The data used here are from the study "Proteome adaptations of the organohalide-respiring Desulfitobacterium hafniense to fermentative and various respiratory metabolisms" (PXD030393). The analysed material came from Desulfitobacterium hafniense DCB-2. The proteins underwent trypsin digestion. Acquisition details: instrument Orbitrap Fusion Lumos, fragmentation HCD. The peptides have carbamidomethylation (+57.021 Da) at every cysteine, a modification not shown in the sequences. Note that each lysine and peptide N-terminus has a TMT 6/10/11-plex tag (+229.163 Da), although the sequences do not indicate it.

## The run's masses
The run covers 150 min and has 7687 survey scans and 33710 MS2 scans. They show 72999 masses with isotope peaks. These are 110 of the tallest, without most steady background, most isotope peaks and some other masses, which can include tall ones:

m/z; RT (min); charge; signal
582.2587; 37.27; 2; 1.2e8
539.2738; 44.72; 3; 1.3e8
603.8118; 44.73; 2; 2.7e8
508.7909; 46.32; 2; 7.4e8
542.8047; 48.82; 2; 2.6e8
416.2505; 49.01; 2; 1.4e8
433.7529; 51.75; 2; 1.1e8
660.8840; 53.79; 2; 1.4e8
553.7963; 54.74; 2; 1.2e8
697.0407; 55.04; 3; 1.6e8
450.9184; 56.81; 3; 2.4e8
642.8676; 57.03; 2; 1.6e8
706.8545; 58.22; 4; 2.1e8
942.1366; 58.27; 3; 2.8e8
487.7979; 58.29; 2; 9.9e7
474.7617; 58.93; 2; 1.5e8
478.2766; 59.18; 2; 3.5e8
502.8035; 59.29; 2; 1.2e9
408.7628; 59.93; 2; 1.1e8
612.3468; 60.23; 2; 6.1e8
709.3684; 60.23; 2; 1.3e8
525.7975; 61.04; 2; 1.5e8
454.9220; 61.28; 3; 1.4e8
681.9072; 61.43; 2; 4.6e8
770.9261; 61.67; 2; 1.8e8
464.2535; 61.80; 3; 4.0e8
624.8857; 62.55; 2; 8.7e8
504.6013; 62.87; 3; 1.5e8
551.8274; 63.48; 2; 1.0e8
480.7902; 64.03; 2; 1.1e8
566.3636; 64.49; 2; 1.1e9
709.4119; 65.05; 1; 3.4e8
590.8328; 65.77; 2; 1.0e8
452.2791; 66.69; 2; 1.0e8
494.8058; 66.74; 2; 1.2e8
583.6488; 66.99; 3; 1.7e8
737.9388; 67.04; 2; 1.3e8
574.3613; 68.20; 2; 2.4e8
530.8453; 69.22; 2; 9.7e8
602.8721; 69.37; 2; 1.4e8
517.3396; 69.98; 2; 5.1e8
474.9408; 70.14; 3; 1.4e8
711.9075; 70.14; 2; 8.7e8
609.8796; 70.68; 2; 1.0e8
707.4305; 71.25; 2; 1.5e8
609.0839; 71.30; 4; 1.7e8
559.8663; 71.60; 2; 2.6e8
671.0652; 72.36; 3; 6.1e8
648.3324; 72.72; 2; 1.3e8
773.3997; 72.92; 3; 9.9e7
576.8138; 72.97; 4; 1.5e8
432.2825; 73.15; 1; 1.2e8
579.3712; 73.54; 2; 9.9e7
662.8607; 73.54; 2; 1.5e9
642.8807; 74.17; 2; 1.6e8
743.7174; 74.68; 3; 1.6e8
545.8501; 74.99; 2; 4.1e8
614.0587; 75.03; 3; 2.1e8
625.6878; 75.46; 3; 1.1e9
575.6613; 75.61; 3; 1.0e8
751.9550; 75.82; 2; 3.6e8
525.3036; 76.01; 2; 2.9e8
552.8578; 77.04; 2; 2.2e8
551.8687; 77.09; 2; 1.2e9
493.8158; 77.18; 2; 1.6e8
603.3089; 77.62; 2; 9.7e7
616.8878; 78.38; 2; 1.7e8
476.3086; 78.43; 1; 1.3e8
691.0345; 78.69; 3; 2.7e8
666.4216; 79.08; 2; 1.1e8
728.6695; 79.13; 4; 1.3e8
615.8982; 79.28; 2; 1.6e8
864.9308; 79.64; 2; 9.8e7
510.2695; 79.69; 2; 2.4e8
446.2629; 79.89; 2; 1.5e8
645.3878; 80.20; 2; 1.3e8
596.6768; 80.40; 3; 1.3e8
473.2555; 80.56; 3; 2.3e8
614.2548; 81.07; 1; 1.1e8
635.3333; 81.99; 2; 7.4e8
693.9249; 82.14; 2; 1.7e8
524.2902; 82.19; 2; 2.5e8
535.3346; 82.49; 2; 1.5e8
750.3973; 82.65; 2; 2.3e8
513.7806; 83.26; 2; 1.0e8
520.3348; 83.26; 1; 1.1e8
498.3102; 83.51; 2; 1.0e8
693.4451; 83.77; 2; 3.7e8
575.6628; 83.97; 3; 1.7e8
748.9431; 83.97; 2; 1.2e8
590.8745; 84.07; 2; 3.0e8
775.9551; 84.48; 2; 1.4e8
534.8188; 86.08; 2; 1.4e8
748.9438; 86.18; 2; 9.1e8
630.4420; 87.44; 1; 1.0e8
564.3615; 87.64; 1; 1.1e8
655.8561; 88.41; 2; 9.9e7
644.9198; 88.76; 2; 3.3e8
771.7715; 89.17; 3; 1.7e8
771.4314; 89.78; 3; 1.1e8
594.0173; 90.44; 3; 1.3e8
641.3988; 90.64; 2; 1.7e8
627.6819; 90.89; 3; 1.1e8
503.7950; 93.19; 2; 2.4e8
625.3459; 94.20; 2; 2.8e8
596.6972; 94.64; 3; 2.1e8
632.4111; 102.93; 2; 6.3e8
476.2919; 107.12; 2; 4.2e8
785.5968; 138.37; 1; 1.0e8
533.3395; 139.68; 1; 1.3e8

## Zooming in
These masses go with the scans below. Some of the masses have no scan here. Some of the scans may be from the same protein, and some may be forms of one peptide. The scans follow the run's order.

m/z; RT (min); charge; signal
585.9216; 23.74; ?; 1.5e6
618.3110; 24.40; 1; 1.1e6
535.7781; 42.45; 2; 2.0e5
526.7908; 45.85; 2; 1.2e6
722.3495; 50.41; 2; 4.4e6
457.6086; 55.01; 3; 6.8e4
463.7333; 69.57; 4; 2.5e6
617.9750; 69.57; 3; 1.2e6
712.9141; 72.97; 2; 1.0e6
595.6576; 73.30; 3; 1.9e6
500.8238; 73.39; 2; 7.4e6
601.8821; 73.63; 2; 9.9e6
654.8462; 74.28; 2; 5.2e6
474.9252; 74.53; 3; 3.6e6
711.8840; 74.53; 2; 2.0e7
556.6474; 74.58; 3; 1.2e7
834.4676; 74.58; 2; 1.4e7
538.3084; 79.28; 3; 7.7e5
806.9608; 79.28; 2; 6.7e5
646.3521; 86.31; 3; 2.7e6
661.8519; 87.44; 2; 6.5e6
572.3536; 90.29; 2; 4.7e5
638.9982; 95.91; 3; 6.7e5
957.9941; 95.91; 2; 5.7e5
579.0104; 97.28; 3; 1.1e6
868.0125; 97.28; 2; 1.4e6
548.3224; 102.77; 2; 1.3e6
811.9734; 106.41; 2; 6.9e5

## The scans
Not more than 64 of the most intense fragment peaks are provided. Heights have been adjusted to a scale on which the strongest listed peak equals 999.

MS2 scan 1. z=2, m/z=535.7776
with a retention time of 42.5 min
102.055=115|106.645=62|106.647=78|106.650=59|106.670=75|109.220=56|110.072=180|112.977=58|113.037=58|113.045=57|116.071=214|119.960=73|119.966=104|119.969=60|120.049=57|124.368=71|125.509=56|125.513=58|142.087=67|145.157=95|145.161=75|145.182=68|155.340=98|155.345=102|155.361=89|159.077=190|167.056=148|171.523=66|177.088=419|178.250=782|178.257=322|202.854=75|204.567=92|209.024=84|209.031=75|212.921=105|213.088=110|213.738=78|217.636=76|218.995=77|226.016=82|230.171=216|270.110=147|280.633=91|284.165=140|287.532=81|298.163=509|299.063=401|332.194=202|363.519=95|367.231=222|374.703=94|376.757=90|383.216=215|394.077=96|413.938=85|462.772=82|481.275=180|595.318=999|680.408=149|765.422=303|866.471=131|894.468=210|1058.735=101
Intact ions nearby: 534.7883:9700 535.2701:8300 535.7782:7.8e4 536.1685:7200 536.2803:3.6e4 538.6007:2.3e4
Interpreted peaks:
y2 177.088
b1 367.231
b3 481.275
b4 595.318
b4++ 298.163
b6 765.422
b6++ 383.216
b7 894.468
y2-H2O 159.077
b6-NH3++ 374.703
a7 866.471
Imm-E 102.055
Imm-H 110.072
cleaved tag 230.171
Suggested sequence: HGGNLGETG (highly likely, 95%)
Protein: Probable transcriptional regulatory protein Dhaf_3629 (Dhaf_3629, B8FQV9)

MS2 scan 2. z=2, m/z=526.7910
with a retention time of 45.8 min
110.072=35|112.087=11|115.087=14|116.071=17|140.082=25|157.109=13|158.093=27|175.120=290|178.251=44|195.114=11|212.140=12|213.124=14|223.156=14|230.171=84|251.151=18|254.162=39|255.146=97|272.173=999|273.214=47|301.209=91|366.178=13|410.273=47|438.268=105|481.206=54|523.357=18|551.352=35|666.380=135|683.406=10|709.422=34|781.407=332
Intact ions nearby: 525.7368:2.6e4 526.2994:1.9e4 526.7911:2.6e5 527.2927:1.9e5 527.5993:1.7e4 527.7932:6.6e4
Interpreted peaks:
y1 175.120
y2 272.173
b1 301.209
b2 438.268
b3 551.352
b4 666.380
b5 781.407
y1-H2O 157.109
y1-NH3 158.093
y2-H2O 254.162
y2-NH3 255.146
a1 273.214
a2 410.273
a3 523.357
int HL-CO 223.156
int HL 251.151
int HLD 366.178
int HLDD 481.206
Imm-H 110.072
Imm-R-NH3 112.087
cleaved tag 230.171
Suggested sequence: AHLDDPR (almost certain, 99%)
Protein: Hydrolase, TatD family (Dhaf_0068, B8FY32)

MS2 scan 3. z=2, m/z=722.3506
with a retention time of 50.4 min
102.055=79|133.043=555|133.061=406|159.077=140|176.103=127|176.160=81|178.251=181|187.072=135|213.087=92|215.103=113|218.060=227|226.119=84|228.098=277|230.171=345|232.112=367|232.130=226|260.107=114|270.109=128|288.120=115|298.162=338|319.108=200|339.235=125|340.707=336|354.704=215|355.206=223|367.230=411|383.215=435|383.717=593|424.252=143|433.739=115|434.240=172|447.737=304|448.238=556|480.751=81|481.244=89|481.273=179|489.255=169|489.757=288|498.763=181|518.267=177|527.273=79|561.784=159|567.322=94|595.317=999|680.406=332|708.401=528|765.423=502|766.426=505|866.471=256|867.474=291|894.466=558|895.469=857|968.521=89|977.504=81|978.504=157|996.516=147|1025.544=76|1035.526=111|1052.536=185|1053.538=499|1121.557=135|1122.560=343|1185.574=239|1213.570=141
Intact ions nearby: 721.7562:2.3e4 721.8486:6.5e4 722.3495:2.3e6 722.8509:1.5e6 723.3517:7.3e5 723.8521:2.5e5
Compared with scan 1, this peptide measures about 373.15 Da heavier. Recurring here: scan 1's b1, b3, b4, b6, b6++ and b7.
Interpreted peaks:
y1 133.061
y2 232.130
b1 367.230
b2 424.252
b3 481.273
b4 595.317
b5 708.401
b6 765.423
b6++ 383.215
b7 894.466
b7++ 447.737
b9 1052.536
y2-NH3 215.103
b8-H2O 977.504
b8-H2O++ 489.255
a1 339.235
a4 567.322
a5 680.406
a7 866.471
int GET-H2O 270.109
int GET 288.120
int TGC 319.108
Imm-E 102.055
Imm-C(cam) 133.043
cleaved tag 230.171
Suggested sequence: HGGNLGETGCVN (almost certain, 99%)
Protein: Probable transcriptional regulatory protein Dhaf_3629 (Dhaf_3629, B8FQV9)

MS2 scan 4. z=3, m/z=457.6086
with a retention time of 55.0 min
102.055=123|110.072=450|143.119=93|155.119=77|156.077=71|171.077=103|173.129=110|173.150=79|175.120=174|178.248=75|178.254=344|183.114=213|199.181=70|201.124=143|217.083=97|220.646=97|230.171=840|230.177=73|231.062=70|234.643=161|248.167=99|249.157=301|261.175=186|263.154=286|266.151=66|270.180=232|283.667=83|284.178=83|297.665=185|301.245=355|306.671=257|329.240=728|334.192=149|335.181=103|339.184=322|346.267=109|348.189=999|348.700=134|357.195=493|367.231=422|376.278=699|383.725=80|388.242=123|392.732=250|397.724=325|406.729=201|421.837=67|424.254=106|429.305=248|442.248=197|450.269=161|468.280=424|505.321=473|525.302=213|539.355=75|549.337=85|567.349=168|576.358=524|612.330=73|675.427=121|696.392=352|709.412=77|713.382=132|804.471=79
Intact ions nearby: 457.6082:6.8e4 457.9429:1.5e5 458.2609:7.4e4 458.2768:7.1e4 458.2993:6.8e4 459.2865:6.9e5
Interpreted peaks:
y1 376.278
y2 505.321
y3 576.358
y4 675.427
y5 804.471
b1 367.231
b2 468.280
b2++ 234.643
b3 567.349
b3++ 284.178
b4 696.392
b4++ 348.700
b2-H2O 450.269
b3-H2O 549.337
a3 539.355
Imm-E 102.055
Imm-H 110.072
cleaved tag 230.171
Suggested sequence: HTVEVAEK (almost certain, 99%)
Protein: Hydrolase, TatD family (Dhaf_0068, B8FY32)

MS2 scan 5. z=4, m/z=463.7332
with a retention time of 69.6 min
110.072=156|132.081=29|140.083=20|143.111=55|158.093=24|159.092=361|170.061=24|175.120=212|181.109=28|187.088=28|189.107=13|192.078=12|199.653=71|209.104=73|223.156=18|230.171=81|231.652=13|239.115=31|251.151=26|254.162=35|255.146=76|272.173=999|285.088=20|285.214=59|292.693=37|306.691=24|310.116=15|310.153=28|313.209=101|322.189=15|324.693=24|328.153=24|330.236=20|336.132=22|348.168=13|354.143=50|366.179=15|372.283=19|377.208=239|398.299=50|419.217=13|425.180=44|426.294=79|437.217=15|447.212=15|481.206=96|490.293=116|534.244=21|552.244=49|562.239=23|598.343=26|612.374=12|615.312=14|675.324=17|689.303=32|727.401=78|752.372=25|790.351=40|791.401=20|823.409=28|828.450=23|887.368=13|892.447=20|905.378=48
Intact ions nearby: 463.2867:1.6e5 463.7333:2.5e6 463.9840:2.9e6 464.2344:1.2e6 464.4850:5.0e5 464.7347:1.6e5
Interpreted peaks:
y1 175.120
y2 272.173
y5 615.312
y6 752.372
y7 823.409
b1 377.208
b2 490.293
b4 791.401
b5 892.447
y1-NH3 158.093
y2-H2O 254.162
y2-NH3 255.146
b2-CH4SO 426.294
b3-CH4SO 612.374
b4-CH4SO 727.401
b5-CH4SO 828.450
int HA-CO 181.109
int HA 209.104
int HL-CO 223.156
int TH 239.115
int HL 251.151
int THA 310.153
int AHL 322.189
int DTH-H2O 336.132
int DTH 354.143
int HLD 366.179
int DTHA 425.180
int AHLD 437.217
int THAH 447.212
int HLDD 481.206
Imm-H 110.072
Imm-W 159.092
cleaved tag 230.171
Suggested sequence: M[Oxidation]IWDTHAHLDDPR (almost certain, 99%)
Protein: Hydrolase, TatD family (Dhaf_0068, B8FY32)

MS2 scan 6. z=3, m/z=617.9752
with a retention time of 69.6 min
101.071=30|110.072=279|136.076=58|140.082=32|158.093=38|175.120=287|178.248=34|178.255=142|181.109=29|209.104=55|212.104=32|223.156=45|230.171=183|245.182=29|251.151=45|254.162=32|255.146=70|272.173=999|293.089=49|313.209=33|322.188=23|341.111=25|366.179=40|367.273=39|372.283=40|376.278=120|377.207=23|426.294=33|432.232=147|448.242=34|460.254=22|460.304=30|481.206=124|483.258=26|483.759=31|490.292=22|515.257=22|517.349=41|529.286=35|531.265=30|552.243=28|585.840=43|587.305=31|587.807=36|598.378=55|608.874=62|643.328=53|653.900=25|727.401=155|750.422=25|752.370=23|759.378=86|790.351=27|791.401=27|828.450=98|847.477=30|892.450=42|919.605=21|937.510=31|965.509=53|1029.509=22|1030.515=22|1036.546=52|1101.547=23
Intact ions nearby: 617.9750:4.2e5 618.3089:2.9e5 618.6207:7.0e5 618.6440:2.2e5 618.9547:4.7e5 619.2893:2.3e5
The same neutral mass as scan 5, at another charge and at about the same time. Recurring here: scan 5's b1, b2, b4, b5, y1, y2 and y6.
Interpreted peaks:
y1 175.120
y2 272.173
y6 752.370
y9++ 531.265
b1 377.207
b2 490.292
b4 791.401
b5 892.450
b6 1029.509
b6++ 515.257
y1-NH3 158.093
y2-H2O 254.162
y2-NH3 255.146
b2-CH4SO 426.294
b4-CH4SO 727.401
b5-CH4SO 828.450
b6-CH4SO 965.509
b7-CH4SO 1036.546
int HA-CO 181.109
int HA 209.104
int HL-CO 223.156
int HL 251.151
int AHL 322.188
int HLD 366.179
int HLDD 481.206
Imm-H 110.072
cleaved tag 230.171
b6 isotope 1030.515
Suggested sequence: M[Oxidation]IWDTHAHLDDPR (almost certain, 99%)
Protein: Hydrolase, TatD family (Dhaf_0068, B8FY32)

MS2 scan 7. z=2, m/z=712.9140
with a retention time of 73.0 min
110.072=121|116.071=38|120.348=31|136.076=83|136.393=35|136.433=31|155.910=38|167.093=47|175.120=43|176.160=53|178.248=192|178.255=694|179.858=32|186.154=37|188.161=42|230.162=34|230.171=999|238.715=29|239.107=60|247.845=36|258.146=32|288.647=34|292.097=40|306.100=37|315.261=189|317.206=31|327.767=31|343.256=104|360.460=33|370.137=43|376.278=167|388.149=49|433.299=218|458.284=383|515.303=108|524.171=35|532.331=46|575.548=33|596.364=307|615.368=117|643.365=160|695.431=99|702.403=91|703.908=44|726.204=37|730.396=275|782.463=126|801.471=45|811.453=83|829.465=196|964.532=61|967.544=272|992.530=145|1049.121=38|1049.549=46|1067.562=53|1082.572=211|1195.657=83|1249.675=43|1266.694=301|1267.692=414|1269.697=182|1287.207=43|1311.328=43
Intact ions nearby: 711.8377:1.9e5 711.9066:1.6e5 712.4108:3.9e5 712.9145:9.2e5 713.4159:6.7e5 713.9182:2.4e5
Interpreted peaks:
y1 376.278
y2 433.299
y3 596.364
y4 695.431
y5 782.463
y7 967.544
y8 1082.572
b1 343.256
b2 458.284
b3 515.303
b4 643.365
b5 730.396
b6 829.465
b7 992.530
b8 1049.549
b6-H2O 811.453
a1 315.261
a4 615.368
a5 702.403
a6 801.471
a7 964.532
precursor-H2O++ 703.908
int DGQS 388.149
Imm-Y 136.076
cleaved tag 230.171
Suggested sequence: IDGQSVYGK (almost certain, 99%)
Protein: Glycerate kinase (Dhaf_3291, B8G2F9)

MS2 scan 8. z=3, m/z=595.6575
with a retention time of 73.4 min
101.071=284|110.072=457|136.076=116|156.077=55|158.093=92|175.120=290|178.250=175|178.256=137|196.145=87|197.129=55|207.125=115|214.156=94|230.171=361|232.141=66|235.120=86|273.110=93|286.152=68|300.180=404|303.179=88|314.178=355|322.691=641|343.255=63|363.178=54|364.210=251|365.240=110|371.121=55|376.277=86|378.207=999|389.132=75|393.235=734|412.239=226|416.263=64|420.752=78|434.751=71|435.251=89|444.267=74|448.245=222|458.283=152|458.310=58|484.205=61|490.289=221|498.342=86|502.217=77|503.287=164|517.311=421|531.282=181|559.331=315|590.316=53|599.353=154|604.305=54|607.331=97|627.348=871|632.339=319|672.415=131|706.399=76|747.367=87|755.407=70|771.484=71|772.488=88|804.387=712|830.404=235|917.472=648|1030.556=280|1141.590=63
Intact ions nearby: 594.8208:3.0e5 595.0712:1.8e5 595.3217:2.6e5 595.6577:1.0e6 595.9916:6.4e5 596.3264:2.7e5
Interpreted peaks:
y1 175.120
y2 232.141
y3 303.179
y4 416.263
y5 517.311
y6 632.339
y7 747.367
y8 804.387
y9 917.472
y10 1030.556
b1 393.235
b2 490.289
b3 627.348
b3++ 314.178
b4 755.407
b4++ 378.207
b5++ 434.751
y1-NH3 158.093
y3-NH3 286.152
y11-NH3 1141.590
a1 365.240
a3 599.353
int PH-CO 207.125
int PH 235.120
int PHQ 363.178
int GDDT 389.132
Imm-Q 101.071
Imm-H 110.072
Imm-Y 136.076
cleaved tag 230.171
Suggested sequence: YPHQIIGDDTIAGR (almost certain, 99%)
Protein: MucB/RseB N-terminal domain-containing protein (Dhaf_1090, B8FZS6)

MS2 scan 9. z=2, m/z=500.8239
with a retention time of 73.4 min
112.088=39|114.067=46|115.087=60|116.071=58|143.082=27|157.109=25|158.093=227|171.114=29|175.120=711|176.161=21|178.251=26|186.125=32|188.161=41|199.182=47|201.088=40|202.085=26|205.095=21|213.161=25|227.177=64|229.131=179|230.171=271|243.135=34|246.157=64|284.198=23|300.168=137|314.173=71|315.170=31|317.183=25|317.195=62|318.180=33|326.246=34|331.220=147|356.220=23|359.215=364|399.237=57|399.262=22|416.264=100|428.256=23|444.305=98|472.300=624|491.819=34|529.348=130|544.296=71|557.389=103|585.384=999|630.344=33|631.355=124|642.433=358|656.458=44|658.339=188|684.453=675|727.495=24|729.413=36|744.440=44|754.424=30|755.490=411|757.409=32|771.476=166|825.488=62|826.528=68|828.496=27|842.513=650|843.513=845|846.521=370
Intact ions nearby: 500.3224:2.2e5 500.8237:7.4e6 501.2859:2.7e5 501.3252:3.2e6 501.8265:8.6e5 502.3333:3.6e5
Interpreted peaks:
y1 175.120
y2 246.157
y3 317.195
y4 416.264
y5 529.348
y6 642.433
b1 359.215
b2 472.300
b3 585.384
b4 684.453
b5 755.490
b6 826.528
y1-H2O 157.109
y1-NH3 158.093
y2-NH3 229.131
y3-NH3 300.168
y4-NH3 399.237
a1 331.220
a2 444.305
a3 557.389
a4 656.458
a5 727.495
precursor-H2O++ 491.819
int AA-CO 115.087
int AA 143.082
int VA 171.114
int LI-CO 199.182
int IV 213.161
int LI 227.177
int IVA 284.198
int LIV 326.246
Imm-R-NH3 112.088
cleaved tag 230.171
Suggested sequence: ELIVAAR (almost certain, 99%)
Protein: Probable transcriptional regulatory protein Dhaf_3629 (Dhaf_3629, B8FQV9)

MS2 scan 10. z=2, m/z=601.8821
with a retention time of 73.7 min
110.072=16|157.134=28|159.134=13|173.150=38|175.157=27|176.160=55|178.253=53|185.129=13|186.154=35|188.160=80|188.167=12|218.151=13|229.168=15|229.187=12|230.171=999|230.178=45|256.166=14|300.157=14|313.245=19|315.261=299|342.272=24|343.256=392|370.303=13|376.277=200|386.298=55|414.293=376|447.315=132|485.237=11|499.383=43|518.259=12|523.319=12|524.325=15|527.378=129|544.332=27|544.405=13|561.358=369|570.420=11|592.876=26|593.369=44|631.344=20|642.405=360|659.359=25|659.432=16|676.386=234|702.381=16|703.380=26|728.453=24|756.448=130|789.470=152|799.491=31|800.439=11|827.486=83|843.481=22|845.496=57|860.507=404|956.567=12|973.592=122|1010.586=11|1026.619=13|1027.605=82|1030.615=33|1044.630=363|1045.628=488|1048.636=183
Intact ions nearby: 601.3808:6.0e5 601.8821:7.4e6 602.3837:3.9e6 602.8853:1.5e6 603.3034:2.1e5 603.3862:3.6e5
Interpreted peaks:
y1 376.277
y2 447.315
y3 561.358
y4 676.386
y5 789.470
y6 860.507
b1 343.256
b2 414.293
b3 527.378
b4 642.405
b5 756.448
b6 827.486
y3-NH3 544.332
y4-NH3 659.359
y6-NH3 843.481
a1 315.261
a2 386.298
a3 499.383
a5 728.453
a6 799.491
precursor-H2O++ 592.876
precursor-NH3++ 593.369
int AI-CO 157.134
int AI 185.129
int AID 300.157
cleaved tag 230.171
Suggested sequence: IAIDNAK (almost certain, 99%)
Protein: Probable transcriptional regulatory protein Dhaf_3629 (Dhaf_3629, B8FQV9)

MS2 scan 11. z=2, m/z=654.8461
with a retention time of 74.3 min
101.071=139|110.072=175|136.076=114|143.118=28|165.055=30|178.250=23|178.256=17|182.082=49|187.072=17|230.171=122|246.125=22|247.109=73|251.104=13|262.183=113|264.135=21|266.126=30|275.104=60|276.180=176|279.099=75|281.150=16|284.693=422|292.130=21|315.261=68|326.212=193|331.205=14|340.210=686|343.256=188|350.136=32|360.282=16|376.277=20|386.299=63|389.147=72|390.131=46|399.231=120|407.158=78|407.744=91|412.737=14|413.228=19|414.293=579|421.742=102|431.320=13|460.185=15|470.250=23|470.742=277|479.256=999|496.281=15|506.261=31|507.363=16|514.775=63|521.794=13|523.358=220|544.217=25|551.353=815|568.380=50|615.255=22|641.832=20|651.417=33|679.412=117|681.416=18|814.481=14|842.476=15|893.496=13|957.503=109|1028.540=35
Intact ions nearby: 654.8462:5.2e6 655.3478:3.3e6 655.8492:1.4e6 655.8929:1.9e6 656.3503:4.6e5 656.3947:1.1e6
Interpreted peaks:
y1 182.082
y2 281.150
b1 343.256
b2 414.293
b3 551.353
b4 679.412
b4++ 340.210
b5 842.476
b5++ 421.742
b6 957.503
b6++ 479.256
b7 1028.540
b7++ 514.775
b4-H2O++ 331.205
b5-H2O++ 412.737
b5-NH3++ 413.228
b6-H2O++ 470.250
b6-NH3++ 470.742
b7-NH3++ 506.261
a1 315.261
a2 386.299
a3 523.358
a4 651.417
a5 814.481
int DA 187.072
int YD-CO 251.104
int QY-CO 264.135
int HQ 266.126
int YD 279.099
int QY 292.130
int YDA 350.136
int QYD 407.158
int HQYD 544.217
Imm-Q 101.071
Imm-H 110.072
Imm-Y 136.076
cleaved tag 230.171
Suggested sequence: LAHQYDAVY (almost certain, 99%)
Protein: Hydrolase, TatD family (Dhaf_0068, B8FY32)

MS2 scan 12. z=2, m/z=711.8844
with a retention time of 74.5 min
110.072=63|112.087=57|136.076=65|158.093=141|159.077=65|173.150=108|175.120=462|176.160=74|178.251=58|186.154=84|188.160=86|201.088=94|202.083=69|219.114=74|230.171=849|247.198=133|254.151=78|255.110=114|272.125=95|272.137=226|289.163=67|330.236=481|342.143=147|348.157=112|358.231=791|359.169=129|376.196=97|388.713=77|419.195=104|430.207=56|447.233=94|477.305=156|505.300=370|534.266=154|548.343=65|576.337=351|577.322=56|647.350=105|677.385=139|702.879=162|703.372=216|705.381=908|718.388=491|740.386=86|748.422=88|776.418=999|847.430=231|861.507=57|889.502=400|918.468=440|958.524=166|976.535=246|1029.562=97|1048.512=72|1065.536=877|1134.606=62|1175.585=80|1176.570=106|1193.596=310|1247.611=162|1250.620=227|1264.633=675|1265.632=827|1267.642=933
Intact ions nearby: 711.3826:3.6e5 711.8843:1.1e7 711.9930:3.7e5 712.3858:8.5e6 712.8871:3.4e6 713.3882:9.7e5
Interpreted peaks:
y1 175.120
y2 289.163
y3 376.196
y4 447.233
y5 534.266
y6 647.350
y7 718.388
y8 847.430
y9 918.468
y10 1065.536
b1 358.231
b2 505.300
b3 576.337
b4 705.381
b5 776.418
b6 889.502
b7 976.535
b9 1134.606
y1-NH3 158.093
y2-NH3 272.137
y3-NH3 359.169
y4-NH3 430.207
y10-NH3 1048.512
b7-H2O 958.524
b8-H2O 1029.562
a1 330.236
a2 477.305
a3 548.343
a4 677.385
a5 748.422
a6 861.507
precursor-H2O++ 702.879
precursor-NH3++ 703.372
int SA 159.077
int AE 201.088
int SN 202.083
int FA 219.114
int AEA 272.125
int FAE 348.157
int FAEA 419.195
Imm-R-NH3 112.087
cleaved tag 230.171
Suggested sequence: QFAEALSASNR (almost certain, 99%)
Protein: Rubrerythrin (Dhaf_2235, B8FSQ7)

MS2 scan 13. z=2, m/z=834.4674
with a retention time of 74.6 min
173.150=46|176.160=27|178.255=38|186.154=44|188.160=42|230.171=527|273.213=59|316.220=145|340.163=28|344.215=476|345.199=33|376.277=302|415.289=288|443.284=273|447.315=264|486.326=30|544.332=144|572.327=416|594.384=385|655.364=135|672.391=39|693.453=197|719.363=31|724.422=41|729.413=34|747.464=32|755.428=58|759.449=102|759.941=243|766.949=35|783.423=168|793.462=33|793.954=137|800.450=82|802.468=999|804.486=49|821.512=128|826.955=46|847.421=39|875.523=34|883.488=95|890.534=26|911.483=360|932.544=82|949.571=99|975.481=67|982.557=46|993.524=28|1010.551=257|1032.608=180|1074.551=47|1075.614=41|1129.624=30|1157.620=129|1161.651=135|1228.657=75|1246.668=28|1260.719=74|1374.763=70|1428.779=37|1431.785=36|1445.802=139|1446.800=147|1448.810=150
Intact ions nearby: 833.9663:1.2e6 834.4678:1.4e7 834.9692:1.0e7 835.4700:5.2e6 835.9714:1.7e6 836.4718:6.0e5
Interpreted peaks:
y1 376.277
y2 447.315
y3 594.384
y4 693.453
y5 821.512
y6 949.571
b1 344.215
b2 443.284
b3 572.327
b4 719.363
b5 847.421
b6 975.481
b7 1074.551
y5-NH3 804.486
y6-NH3 932.544
y7-CH4SO 1032.608
y8-CH4SO 1161.651
y9-CH4SO 1260.719
b4-CH4SO 655.364
b5-CH4SO 783.423
b6-CH4SO 911.483
b7-CH4SO 1010.551
b8-CH4SO 1157.620
b9-CH4SO 1228.657
a1 316.220
a2 415.289
a3 544.332
precursor-CH4SO++ 802.468
cleaved tag 230.171
Suggested sequence: NVEM[Oxidation]QQVFAK (almost certain, 99%)
Protein: Rubrerythrin (Dhaf_2235, B8FSQ7)

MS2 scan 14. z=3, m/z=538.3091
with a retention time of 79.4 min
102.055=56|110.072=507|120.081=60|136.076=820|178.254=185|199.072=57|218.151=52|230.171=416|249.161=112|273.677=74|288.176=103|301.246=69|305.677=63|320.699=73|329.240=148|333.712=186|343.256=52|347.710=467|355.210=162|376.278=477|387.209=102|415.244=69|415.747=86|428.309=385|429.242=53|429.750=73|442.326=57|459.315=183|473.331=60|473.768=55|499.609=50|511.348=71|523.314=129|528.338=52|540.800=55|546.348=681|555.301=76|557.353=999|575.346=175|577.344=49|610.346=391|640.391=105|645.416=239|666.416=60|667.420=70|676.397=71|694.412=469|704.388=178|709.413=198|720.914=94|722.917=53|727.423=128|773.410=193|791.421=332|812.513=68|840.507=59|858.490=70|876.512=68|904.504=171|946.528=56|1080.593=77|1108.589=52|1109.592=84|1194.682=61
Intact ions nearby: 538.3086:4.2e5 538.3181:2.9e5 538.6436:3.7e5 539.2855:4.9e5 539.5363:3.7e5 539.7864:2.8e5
Interpreted peaks:
y1 376.278
y2 523.314
y3 610.346
y3++ 305.677
y4 709.413
y4++ 355.210
b1 329.240
b2 428.309
b3 575.346
b4 704.388
b5 791.421
b6 904.504
y2-CH4SO 459.315
y3-CH4SO 546.348
y3-CH4SO++ 273.677
y4-CH4SO 645.416
b3-CH4SO 511.348
b4-CH4SO 640.391
b5-CH4SO 727.423
b5-H2O 773.410
b6-CH4SO 840.507
a1 301.246
a4 676.397
a6 876.512
Imm-E 102.055
cleaved tag 230.171
Suggested sequence: VVM[Oxidation]ESLVSM[Oxidation]K (almost certain, 99%)
Protein: Delta-aminolevulinic acid dehydratase (Dhaf_3351, B8G2L9)

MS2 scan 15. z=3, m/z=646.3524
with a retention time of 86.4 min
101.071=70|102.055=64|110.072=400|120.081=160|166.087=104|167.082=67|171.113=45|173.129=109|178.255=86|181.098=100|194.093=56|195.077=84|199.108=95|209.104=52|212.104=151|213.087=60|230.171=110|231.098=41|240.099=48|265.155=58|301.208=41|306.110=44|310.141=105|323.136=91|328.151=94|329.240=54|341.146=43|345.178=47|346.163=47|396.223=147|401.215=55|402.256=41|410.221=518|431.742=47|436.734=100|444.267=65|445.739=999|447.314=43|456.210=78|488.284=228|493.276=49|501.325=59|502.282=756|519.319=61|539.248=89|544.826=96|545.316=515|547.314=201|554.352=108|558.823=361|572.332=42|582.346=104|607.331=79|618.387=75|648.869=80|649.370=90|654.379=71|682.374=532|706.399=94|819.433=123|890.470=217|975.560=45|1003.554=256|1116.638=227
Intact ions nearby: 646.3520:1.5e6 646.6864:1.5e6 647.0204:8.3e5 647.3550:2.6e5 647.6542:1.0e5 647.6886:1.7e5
Interpreted peaks:
y1 166.087
y2 265.155
b1 329.240
b3 545.316
b4 682.374
b5 819.433
b5++ 410.221
b6 890.470
b6++ 445.739
b7 1003.554
b7++ 502.282
b8 1116.638
b8++ 558.823
b5-H2O++ 401.215
b6-H2O++ 436.734
b7-H2O++ 493.276
b10-H2O++ 648.869
a4 654.379
a7 975.560
int PT-CO 171.113
int PT-H2O 181.098
int PT 199.108
int HA 209.104
int TE-H2O 213.087
int TE 231.098
int PTE-H2O 310.141
int PTE 328.151
int HHA 346.163
int PTEQ 456.210
Imm-Q 101.071
Imm-E 102.055
Imm-H 110.072
Imm-F 120.081
cleaved tag 230.171
b10-H2O++ isotope 649.370
Suggested sequence: VTDHHAIIPTEQTVF (almost certain, 99%)
Protein: DNA topoisomerase 3 (topB, B8FZ29)

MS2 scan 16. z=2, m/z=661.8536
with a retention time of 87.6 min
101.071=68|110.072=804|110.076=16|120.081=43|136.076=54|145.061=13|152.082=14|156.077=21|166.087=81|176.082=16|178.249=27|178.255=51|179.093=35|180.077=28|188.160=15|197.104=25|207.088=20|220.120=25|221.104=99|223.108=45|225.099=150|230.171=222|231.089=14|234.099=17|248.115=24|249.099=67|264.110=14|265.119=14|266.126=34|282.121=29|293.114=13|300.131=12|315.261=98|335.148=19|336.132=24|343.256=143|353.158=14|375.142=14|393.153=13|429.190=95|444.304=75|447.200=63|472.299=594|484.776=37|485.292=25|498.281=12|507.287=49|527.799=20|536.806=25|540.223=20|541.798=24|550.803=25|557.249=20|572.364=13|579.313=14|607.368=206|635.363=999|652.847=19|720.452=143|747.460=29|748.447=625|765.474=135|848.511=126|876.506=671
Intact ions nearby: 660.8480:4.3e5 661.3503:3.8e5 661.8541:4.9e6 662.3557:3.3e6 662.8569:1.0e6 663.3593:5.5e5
Interpreted peaks:
y1 166.087
y2 223.108
y4 447.200
b1 343.256
b2 472.299
b3 635.363
b4 748.447
b5 876.506
b6++ 507.287
b7++ 550.803
b8++ 579.313
y4-H2O 429.190
y5-H2O 557.249
b6-H2O++ 498.281
b7-H2O++ 541.798
a1 315.261
a2 444.304
a3 607.368
a4 720.452
a5 848.511
precursor-H2O++ 652.847
int SG 145.061
int HS-CO 197.104
int HS-H2O 207.088
int HS 225.099
int HSG-H2O 264.110
int EY-CO 265.119
int QH 266.126
int HSG 282.121
int EY 293.114
int QHS-H2O 335.148
int QHS 353.158
Imm-Q 101.071
Imm-H 110.072
Imm-F 120.081
Imm-Y 136.076
cleaved tag 230.171
Suggested sequence: IEYIQHSGF (almost certain, 99%)
Protein: Hydrolase (Dhaf_4886, B8G0E4)

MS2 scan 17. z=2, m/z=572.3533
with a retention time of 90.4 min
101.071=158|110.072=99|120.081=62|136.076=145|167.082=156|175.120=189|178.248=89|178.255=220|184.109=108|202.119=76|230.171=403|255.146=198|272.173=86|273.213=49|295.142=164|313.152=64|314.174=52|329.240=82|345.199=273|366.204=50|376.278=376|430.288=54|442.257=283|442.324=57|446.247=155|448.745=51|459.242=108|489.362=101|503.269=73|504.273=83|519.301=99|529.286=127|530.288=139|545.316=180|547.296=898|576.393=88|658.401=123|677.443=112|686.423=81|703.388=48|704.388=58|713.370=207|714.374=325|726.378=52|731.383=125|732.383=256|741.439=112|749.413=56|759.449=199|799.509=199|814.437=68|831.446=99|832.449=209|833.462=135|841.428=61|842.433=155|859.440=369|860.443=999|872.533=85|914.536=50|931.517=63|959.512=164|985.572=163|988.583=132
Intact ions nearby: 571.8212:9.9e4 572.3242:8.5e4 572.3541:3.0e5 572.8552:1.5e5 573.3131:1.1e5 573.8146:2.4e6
Interpreted peaks:
y1 175.120
y2 272.173
y6 686.423
y7 799.509
b1 345.199
b3 545.316
b4 658.401
b5 759.449
b6 872.533
y2-NH3 255.146
b5-H2O 741.439
a2 430.288
cleaved tag 230.171
Suggested sequence: DISLTLPR (almost certain, 99%)
Protein: UvrABC system protein A (Dhaf_2265, B8FST5)

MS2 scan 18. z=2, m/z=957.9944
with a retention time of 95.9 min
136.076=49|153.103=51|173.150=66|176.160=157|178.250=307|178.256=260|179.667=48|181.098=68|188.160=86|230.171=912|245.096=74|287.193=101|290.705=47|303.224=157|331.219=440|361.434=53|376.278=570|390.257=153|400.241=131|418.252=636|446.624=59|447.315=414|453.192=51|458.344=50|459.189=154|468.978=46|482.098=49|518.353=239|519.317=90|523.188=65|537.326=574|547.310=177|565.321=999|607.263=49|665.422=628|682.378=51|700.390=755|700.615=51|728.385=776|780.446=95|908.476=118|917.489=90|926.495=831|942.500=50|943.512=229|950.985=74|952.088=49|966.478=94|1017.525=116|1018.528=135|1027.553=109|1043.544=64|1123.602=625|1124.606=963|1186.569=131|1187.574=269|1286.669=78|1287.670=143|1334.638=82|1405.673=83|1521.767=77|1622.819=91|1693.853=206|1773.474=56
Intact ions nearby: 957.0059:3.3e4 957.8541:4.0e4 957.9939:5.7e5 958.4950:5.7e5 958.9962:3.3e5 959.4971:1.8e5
Interpreted peaks:
y1 376.278
y2 447.315
y3 518.353
y4 665.422
y5 780.446
y6 943.512
b1 331.219
b2 418.252
b3 565.321
b4 728.385
y6-NH3 926.495
y8-CH4SO 1123.602
y9-CH4SO 1286.669
b2-H2O 400.241
b3-H2O 547.310
b6-CH4SO 908.476
b8-CH4SO 1186.569
a1 303.224
a2 390.257
a3 537.326
a4 700.390
int PM[Oxidation] 245.096
int PM[Oxidation]YD 523.188
Imm-Y 136.076
cleaved tag 230.171
Suggested sequence: TSFYPM[Oxidation]YDFAAK (highly likely, 95%)
Protein: Periplasmic solute binding protein (Dhaf_0042, B8FY06)

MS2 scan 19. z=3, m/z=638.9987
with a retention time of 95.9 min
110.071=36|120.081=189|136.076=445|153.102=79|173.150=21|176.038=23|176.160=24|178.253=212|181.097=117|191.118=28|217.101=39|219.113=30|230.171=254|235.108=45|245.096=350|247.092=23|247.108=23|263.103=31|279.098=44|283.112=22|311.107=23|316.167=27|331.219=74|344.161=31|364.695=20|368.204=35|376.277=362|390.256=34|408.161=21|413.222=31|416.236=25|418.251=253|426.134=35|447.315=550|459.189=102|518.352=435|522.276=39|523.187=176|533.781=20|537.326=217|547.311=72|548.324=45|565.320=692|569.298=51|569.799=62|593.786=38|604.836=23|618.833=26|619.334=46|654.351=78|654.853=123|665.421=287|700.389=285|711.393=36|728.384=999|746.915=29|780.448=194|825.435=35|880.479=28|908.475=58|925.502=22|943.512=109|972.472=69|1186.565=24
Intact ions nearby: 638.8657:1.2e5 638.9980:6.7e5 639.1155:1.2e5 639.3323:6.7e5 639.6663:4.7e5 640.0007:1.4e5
Same neutral mass as scan 18, in a different charge state and at about the same time. Recurring here: that scan's b3, b4, y1, y2, y3, y4, y5 and y6.
Interpreted peaks:
y1 376.277
y2 447.315
y3 518.352
y4 665.421
y5 780.448
y6 943.512
b1 331.219
b2 418.251
b3 565.320
b4 728.384
b5 825.435
b6 972.472
y6-H2O 925.502
b3-H2O 547.311
b6-CH4SO 908.475
b8-CH4SO 1186.565
a2 390.256
a3 537.326
a4 700.389
int FA-CO 191.118
int PM[Oxidation]-CO 217.101
int FA 219.113
int SF 235.108
int PM[Oxidation] 245.096
int DF 263.103
int YD 279.098
int M[Oxidation]Y-CO 283.112
int M[Oxidation]Y 311.107
int YPM[Oxidation] 408.161
int M[Oxidation]YD 426.134
int PM[Oxidation]YD 523.187
Imm-F 120.081
Imm-Y 136.076
cleaved tag 230.171
Suggested sequence: TSFYPM[Oxidation]YDFAAK (almost certain, 99%)
Protein: Periplasmic solute binding protein (Dhaf_0042, B8FY06)

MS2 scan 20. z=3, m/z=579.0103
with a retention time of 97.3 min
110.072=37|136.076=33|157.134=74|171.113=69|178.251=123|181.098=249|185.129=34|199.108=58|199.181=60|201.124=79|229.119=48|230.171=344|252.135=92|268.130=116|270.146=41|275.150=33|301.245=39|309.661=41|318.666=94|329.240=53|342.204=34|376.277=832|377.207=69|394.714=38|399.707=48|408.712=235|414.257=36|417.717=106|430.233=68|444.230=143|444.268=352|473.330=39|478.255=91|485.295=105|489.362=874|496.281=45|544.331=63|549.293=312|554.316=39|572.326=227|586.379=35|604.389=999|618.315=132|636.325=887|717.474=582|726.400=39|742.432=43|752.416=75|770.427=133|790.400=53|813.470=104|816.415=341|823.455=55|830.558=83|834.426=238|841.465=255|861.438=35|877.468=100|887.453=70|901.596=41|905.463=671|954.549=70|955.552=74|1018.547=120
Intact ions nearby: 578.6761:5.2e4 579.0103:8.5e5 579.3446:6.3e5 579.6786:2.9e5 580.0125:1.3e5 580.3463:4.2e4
Interpreted peaks:
y1 376.277
y2 489.362
y3 604.389
y4 717.474
y5 830.558
y6 901.596
b1 377.207
b2 478.255
b3 549.293
b4 636.325
b6 834.426
b7 905.463
b8 1018.547
y3-H2O 586.379
b2-CH4SO 414.257
b3-CH4SO 485.295
b4-CH4SO 572.326
b4-H2O 618.315
b6-CH4SO 770.427
b6-H2O 816.415
b7-CH4SO 841.465
b7-H2O 887.453
b8-CH4SO 954.549
a7 877.468
int AI-CO 157.134
int PT-CO 171.113
int PT-H2O 181.098
int AI 185.129
int PT 199.108
int LD-CO 201.124
int LD 229.119
int PTA-H2O 252.135
int PTA 270.146
int ILD 342.204
cleaved tag 230.171
b8-CH4SO isotope 955.552
Suggested sequence: M[Oxidation]TASPTAILDIK (almost certain, 99%)
Protein: Hydrolase (Dhaf_4886, B8G0E4)

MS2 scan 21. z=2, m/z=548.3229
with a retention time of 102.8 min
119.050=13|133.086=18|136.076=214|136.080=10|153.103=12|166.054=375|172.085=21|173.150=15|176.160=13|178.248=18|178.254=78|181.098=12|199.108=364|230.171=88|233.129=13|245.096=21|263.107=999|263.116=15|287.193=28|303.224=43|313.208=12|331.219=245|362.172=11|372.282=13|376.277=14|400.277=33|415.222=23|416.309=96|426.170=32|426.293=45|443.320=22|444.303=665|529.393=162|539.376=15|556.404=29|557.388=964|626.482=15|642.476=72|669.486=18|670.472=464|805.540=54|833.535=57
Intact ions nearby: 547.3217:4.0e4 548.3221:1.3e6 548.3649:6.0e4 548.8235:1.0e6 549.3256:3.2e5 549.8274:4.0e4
Interpreted peaks:
y1 166.054
y2 263.107
y3 426.170
b1 331.219
b2 444.303
b3 557.388
b4 670.472
b5 833.535
y2-CH4SO 199.108
y2-H2O 245.096
y3-CH4SO 362.172
b2-H2O 426.293
b3-H2O 539.376
a1 303.224
a2 416.309
a3 529.393
a4 642.476
a5 805.540
Imm-Y 136.076
cleaved tag 230.171
Suggested sequence: TLIIYPM[Oxidation] (almost certain, 98%)
Protein: DEAD/DEAH box helicase domain protein (Dhaf_0631, B8FV51)

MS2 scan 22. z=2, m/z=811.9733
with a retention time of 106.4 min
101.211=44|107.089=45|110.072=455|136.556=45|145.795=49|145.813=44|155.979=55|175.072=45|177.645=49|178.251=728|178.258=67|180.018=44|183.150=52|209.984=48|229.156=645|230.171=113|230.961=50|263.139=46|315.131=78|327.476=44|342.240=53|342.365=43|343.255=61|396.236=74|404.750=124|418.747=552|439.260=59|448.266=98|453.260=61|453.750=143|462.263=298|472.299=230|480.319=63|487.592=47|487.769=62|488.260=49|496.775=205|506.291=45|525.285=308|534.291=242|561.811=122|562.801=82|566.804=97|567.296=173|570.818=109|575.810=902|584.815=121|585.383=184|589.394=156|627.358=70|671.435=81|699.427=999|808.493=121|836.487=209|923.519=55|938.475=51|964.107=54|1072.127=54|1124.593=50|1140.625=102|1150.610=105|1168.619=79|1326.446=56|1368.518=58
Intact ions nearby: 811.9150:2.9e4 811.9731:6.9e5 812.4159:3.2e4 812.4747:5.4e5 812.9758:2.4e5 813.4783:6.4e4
Interpreted peaks:
y2 229.156
y3 342.240
b1 343.255
b2 472.299
b3 585.383
b4 699.427
b5 836.487
b6 923.519
b6++ 462.263
b8++ 534.291
b9 1168.619
b9++ 584.815
b6-H2O++ 453.260
b6-NH3++ 453.750
b7-H2O++ 496.775
b8-H2O++ 525.285
b9-H2O 1150.610
b9-H2O++ 575.810
a4 671.435
a5 808.493
a9 1140.625
int SS 175.072
Imm-H 110.072
cleaved tag 230.171
Suggested sequence: IELNHSSGTILPL (almost certain, 99%)
Protein: PhoH family protein (Dhaf_3602, B8FQT2)

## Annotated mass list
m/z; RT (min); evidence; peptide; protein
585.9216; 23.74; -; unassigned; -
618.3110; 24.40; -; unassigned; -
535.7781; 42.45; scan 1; HGGNLGETG; Dhaf_3629
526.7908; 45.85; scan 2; AHLDDPR; Hydrolase, TatD family (B8FY32)
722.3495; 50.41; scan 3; HGGNLGETGCVN; Dhaf_3629
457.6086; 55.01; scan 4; HTVEVAEK; Hydrolase, TatD family (B8FY32)
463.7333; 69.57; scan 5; M[Oxidation]IWDTHAHLDDPR; Hydrolase, TatD family (B8FY32)
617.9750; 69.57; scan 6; M[Oxidation]IWDTHAHLDDPR; Hydrolase, TatD family (B8FY32)
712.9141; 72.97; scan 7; IDGQSVYGK; Glycerate kinase (B8G2F9)
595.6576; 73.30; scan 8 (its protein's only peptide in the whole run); YPHQIIGDDTIAGR; MucB/RseB N-terminal domain-containing protein (B8FZS6) (rests on one peptide)
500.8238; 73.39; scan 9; ELIVAAR; Dhaf_3629
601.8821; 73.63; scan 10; IAIDNAK; Dhaf_3629
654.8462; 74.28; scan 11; LAHQYDAVY; Hydrolase, TatD family (B8FY32)
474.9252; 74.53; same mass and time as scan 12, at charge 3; QFAEALSASNR; Rubrerythrin (B8FSQ7)
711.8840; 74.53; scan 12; QFAEALSASNR; Rubrerythrin (B8FSQ7)
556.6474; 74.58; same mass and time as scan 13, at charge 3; NVEM[Oxidation]QQVFAK; Rubrerythrin (B8FSQ7)
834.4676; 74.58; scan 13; NVEM[Oxidation]QQVFAK; Rubrerythrin (B8FSQ7)
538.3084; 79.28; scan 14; VVM[Oxidation]ESLVSM[Oxidation]K; Delta-aminolevulinic acid dehydratase (B8G2L9)
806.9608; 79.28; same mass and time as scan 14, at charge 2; VVM[Oxidation]ESLVSM[Oxidation]K; Delta-aminolevulinic acid dehydratase (B8G2L9)
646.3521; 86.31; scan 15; VTDHHAIIPTEQTVF; topB
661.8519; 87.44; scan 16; IEYIQHSGF; Hydrolase (B8G0E4)
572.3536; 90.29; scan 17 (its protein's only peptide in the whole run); DISLTLPR; UvrABC system protein A (B8FST5) (rests on one peptide)
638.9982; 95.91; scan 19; TSFYPM[Oxidation]YDFAAK; Periplasmic solute binding protein (B8FY06)
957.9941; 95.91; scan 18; TSFYPM[Oxidation]YDFAAK; Periplasmic solute binding protein (B8FY06)
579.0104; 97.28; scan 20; M[Oxidation]TASPTAILDIK; Hydrolase (B8G0E4)
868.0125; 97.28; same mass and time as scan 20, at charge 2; M[Oxidation]TASPTAILDIK; Hydrolase (B8G0E4)
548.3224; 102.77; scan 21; TLIIYPM[Oxidation]; DEAD/DEAH box helicase domain protein (B8FV51)
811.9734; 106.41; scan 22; IELNHSSGTILPL; PhoH family protein (B8FQT2)

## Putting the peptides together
- Scans 1, 3, 9 and 10: 4 peptides of Probable transcriptional regulatory protein Dhaf_3629 (Dhaf_3629, B8FQV9). These scans cover residues 31-37, 51-57 and 120-131 of its 252 residues.
- Scans 2, 4, 5, 6 and 11: 4 peptides of Hydrolase, TatD family (Dhaf_0068, B8FY32). These scans cover residues 1-13, 49-57 and 184-191 of its 253 residues.
- Scans 12 and 13: 2 peptides of Rubrerythrin (Dhaf_2235, B8FSQ7). These scans cover residues 102-112 and 342-351 of its 392 residues.
- Scans 16 and 20: 2 peptides of Hydrolase (Dhaf_4886, B8G0E4). These scans cover residues 12-20 and 221-232 of its 240 residues.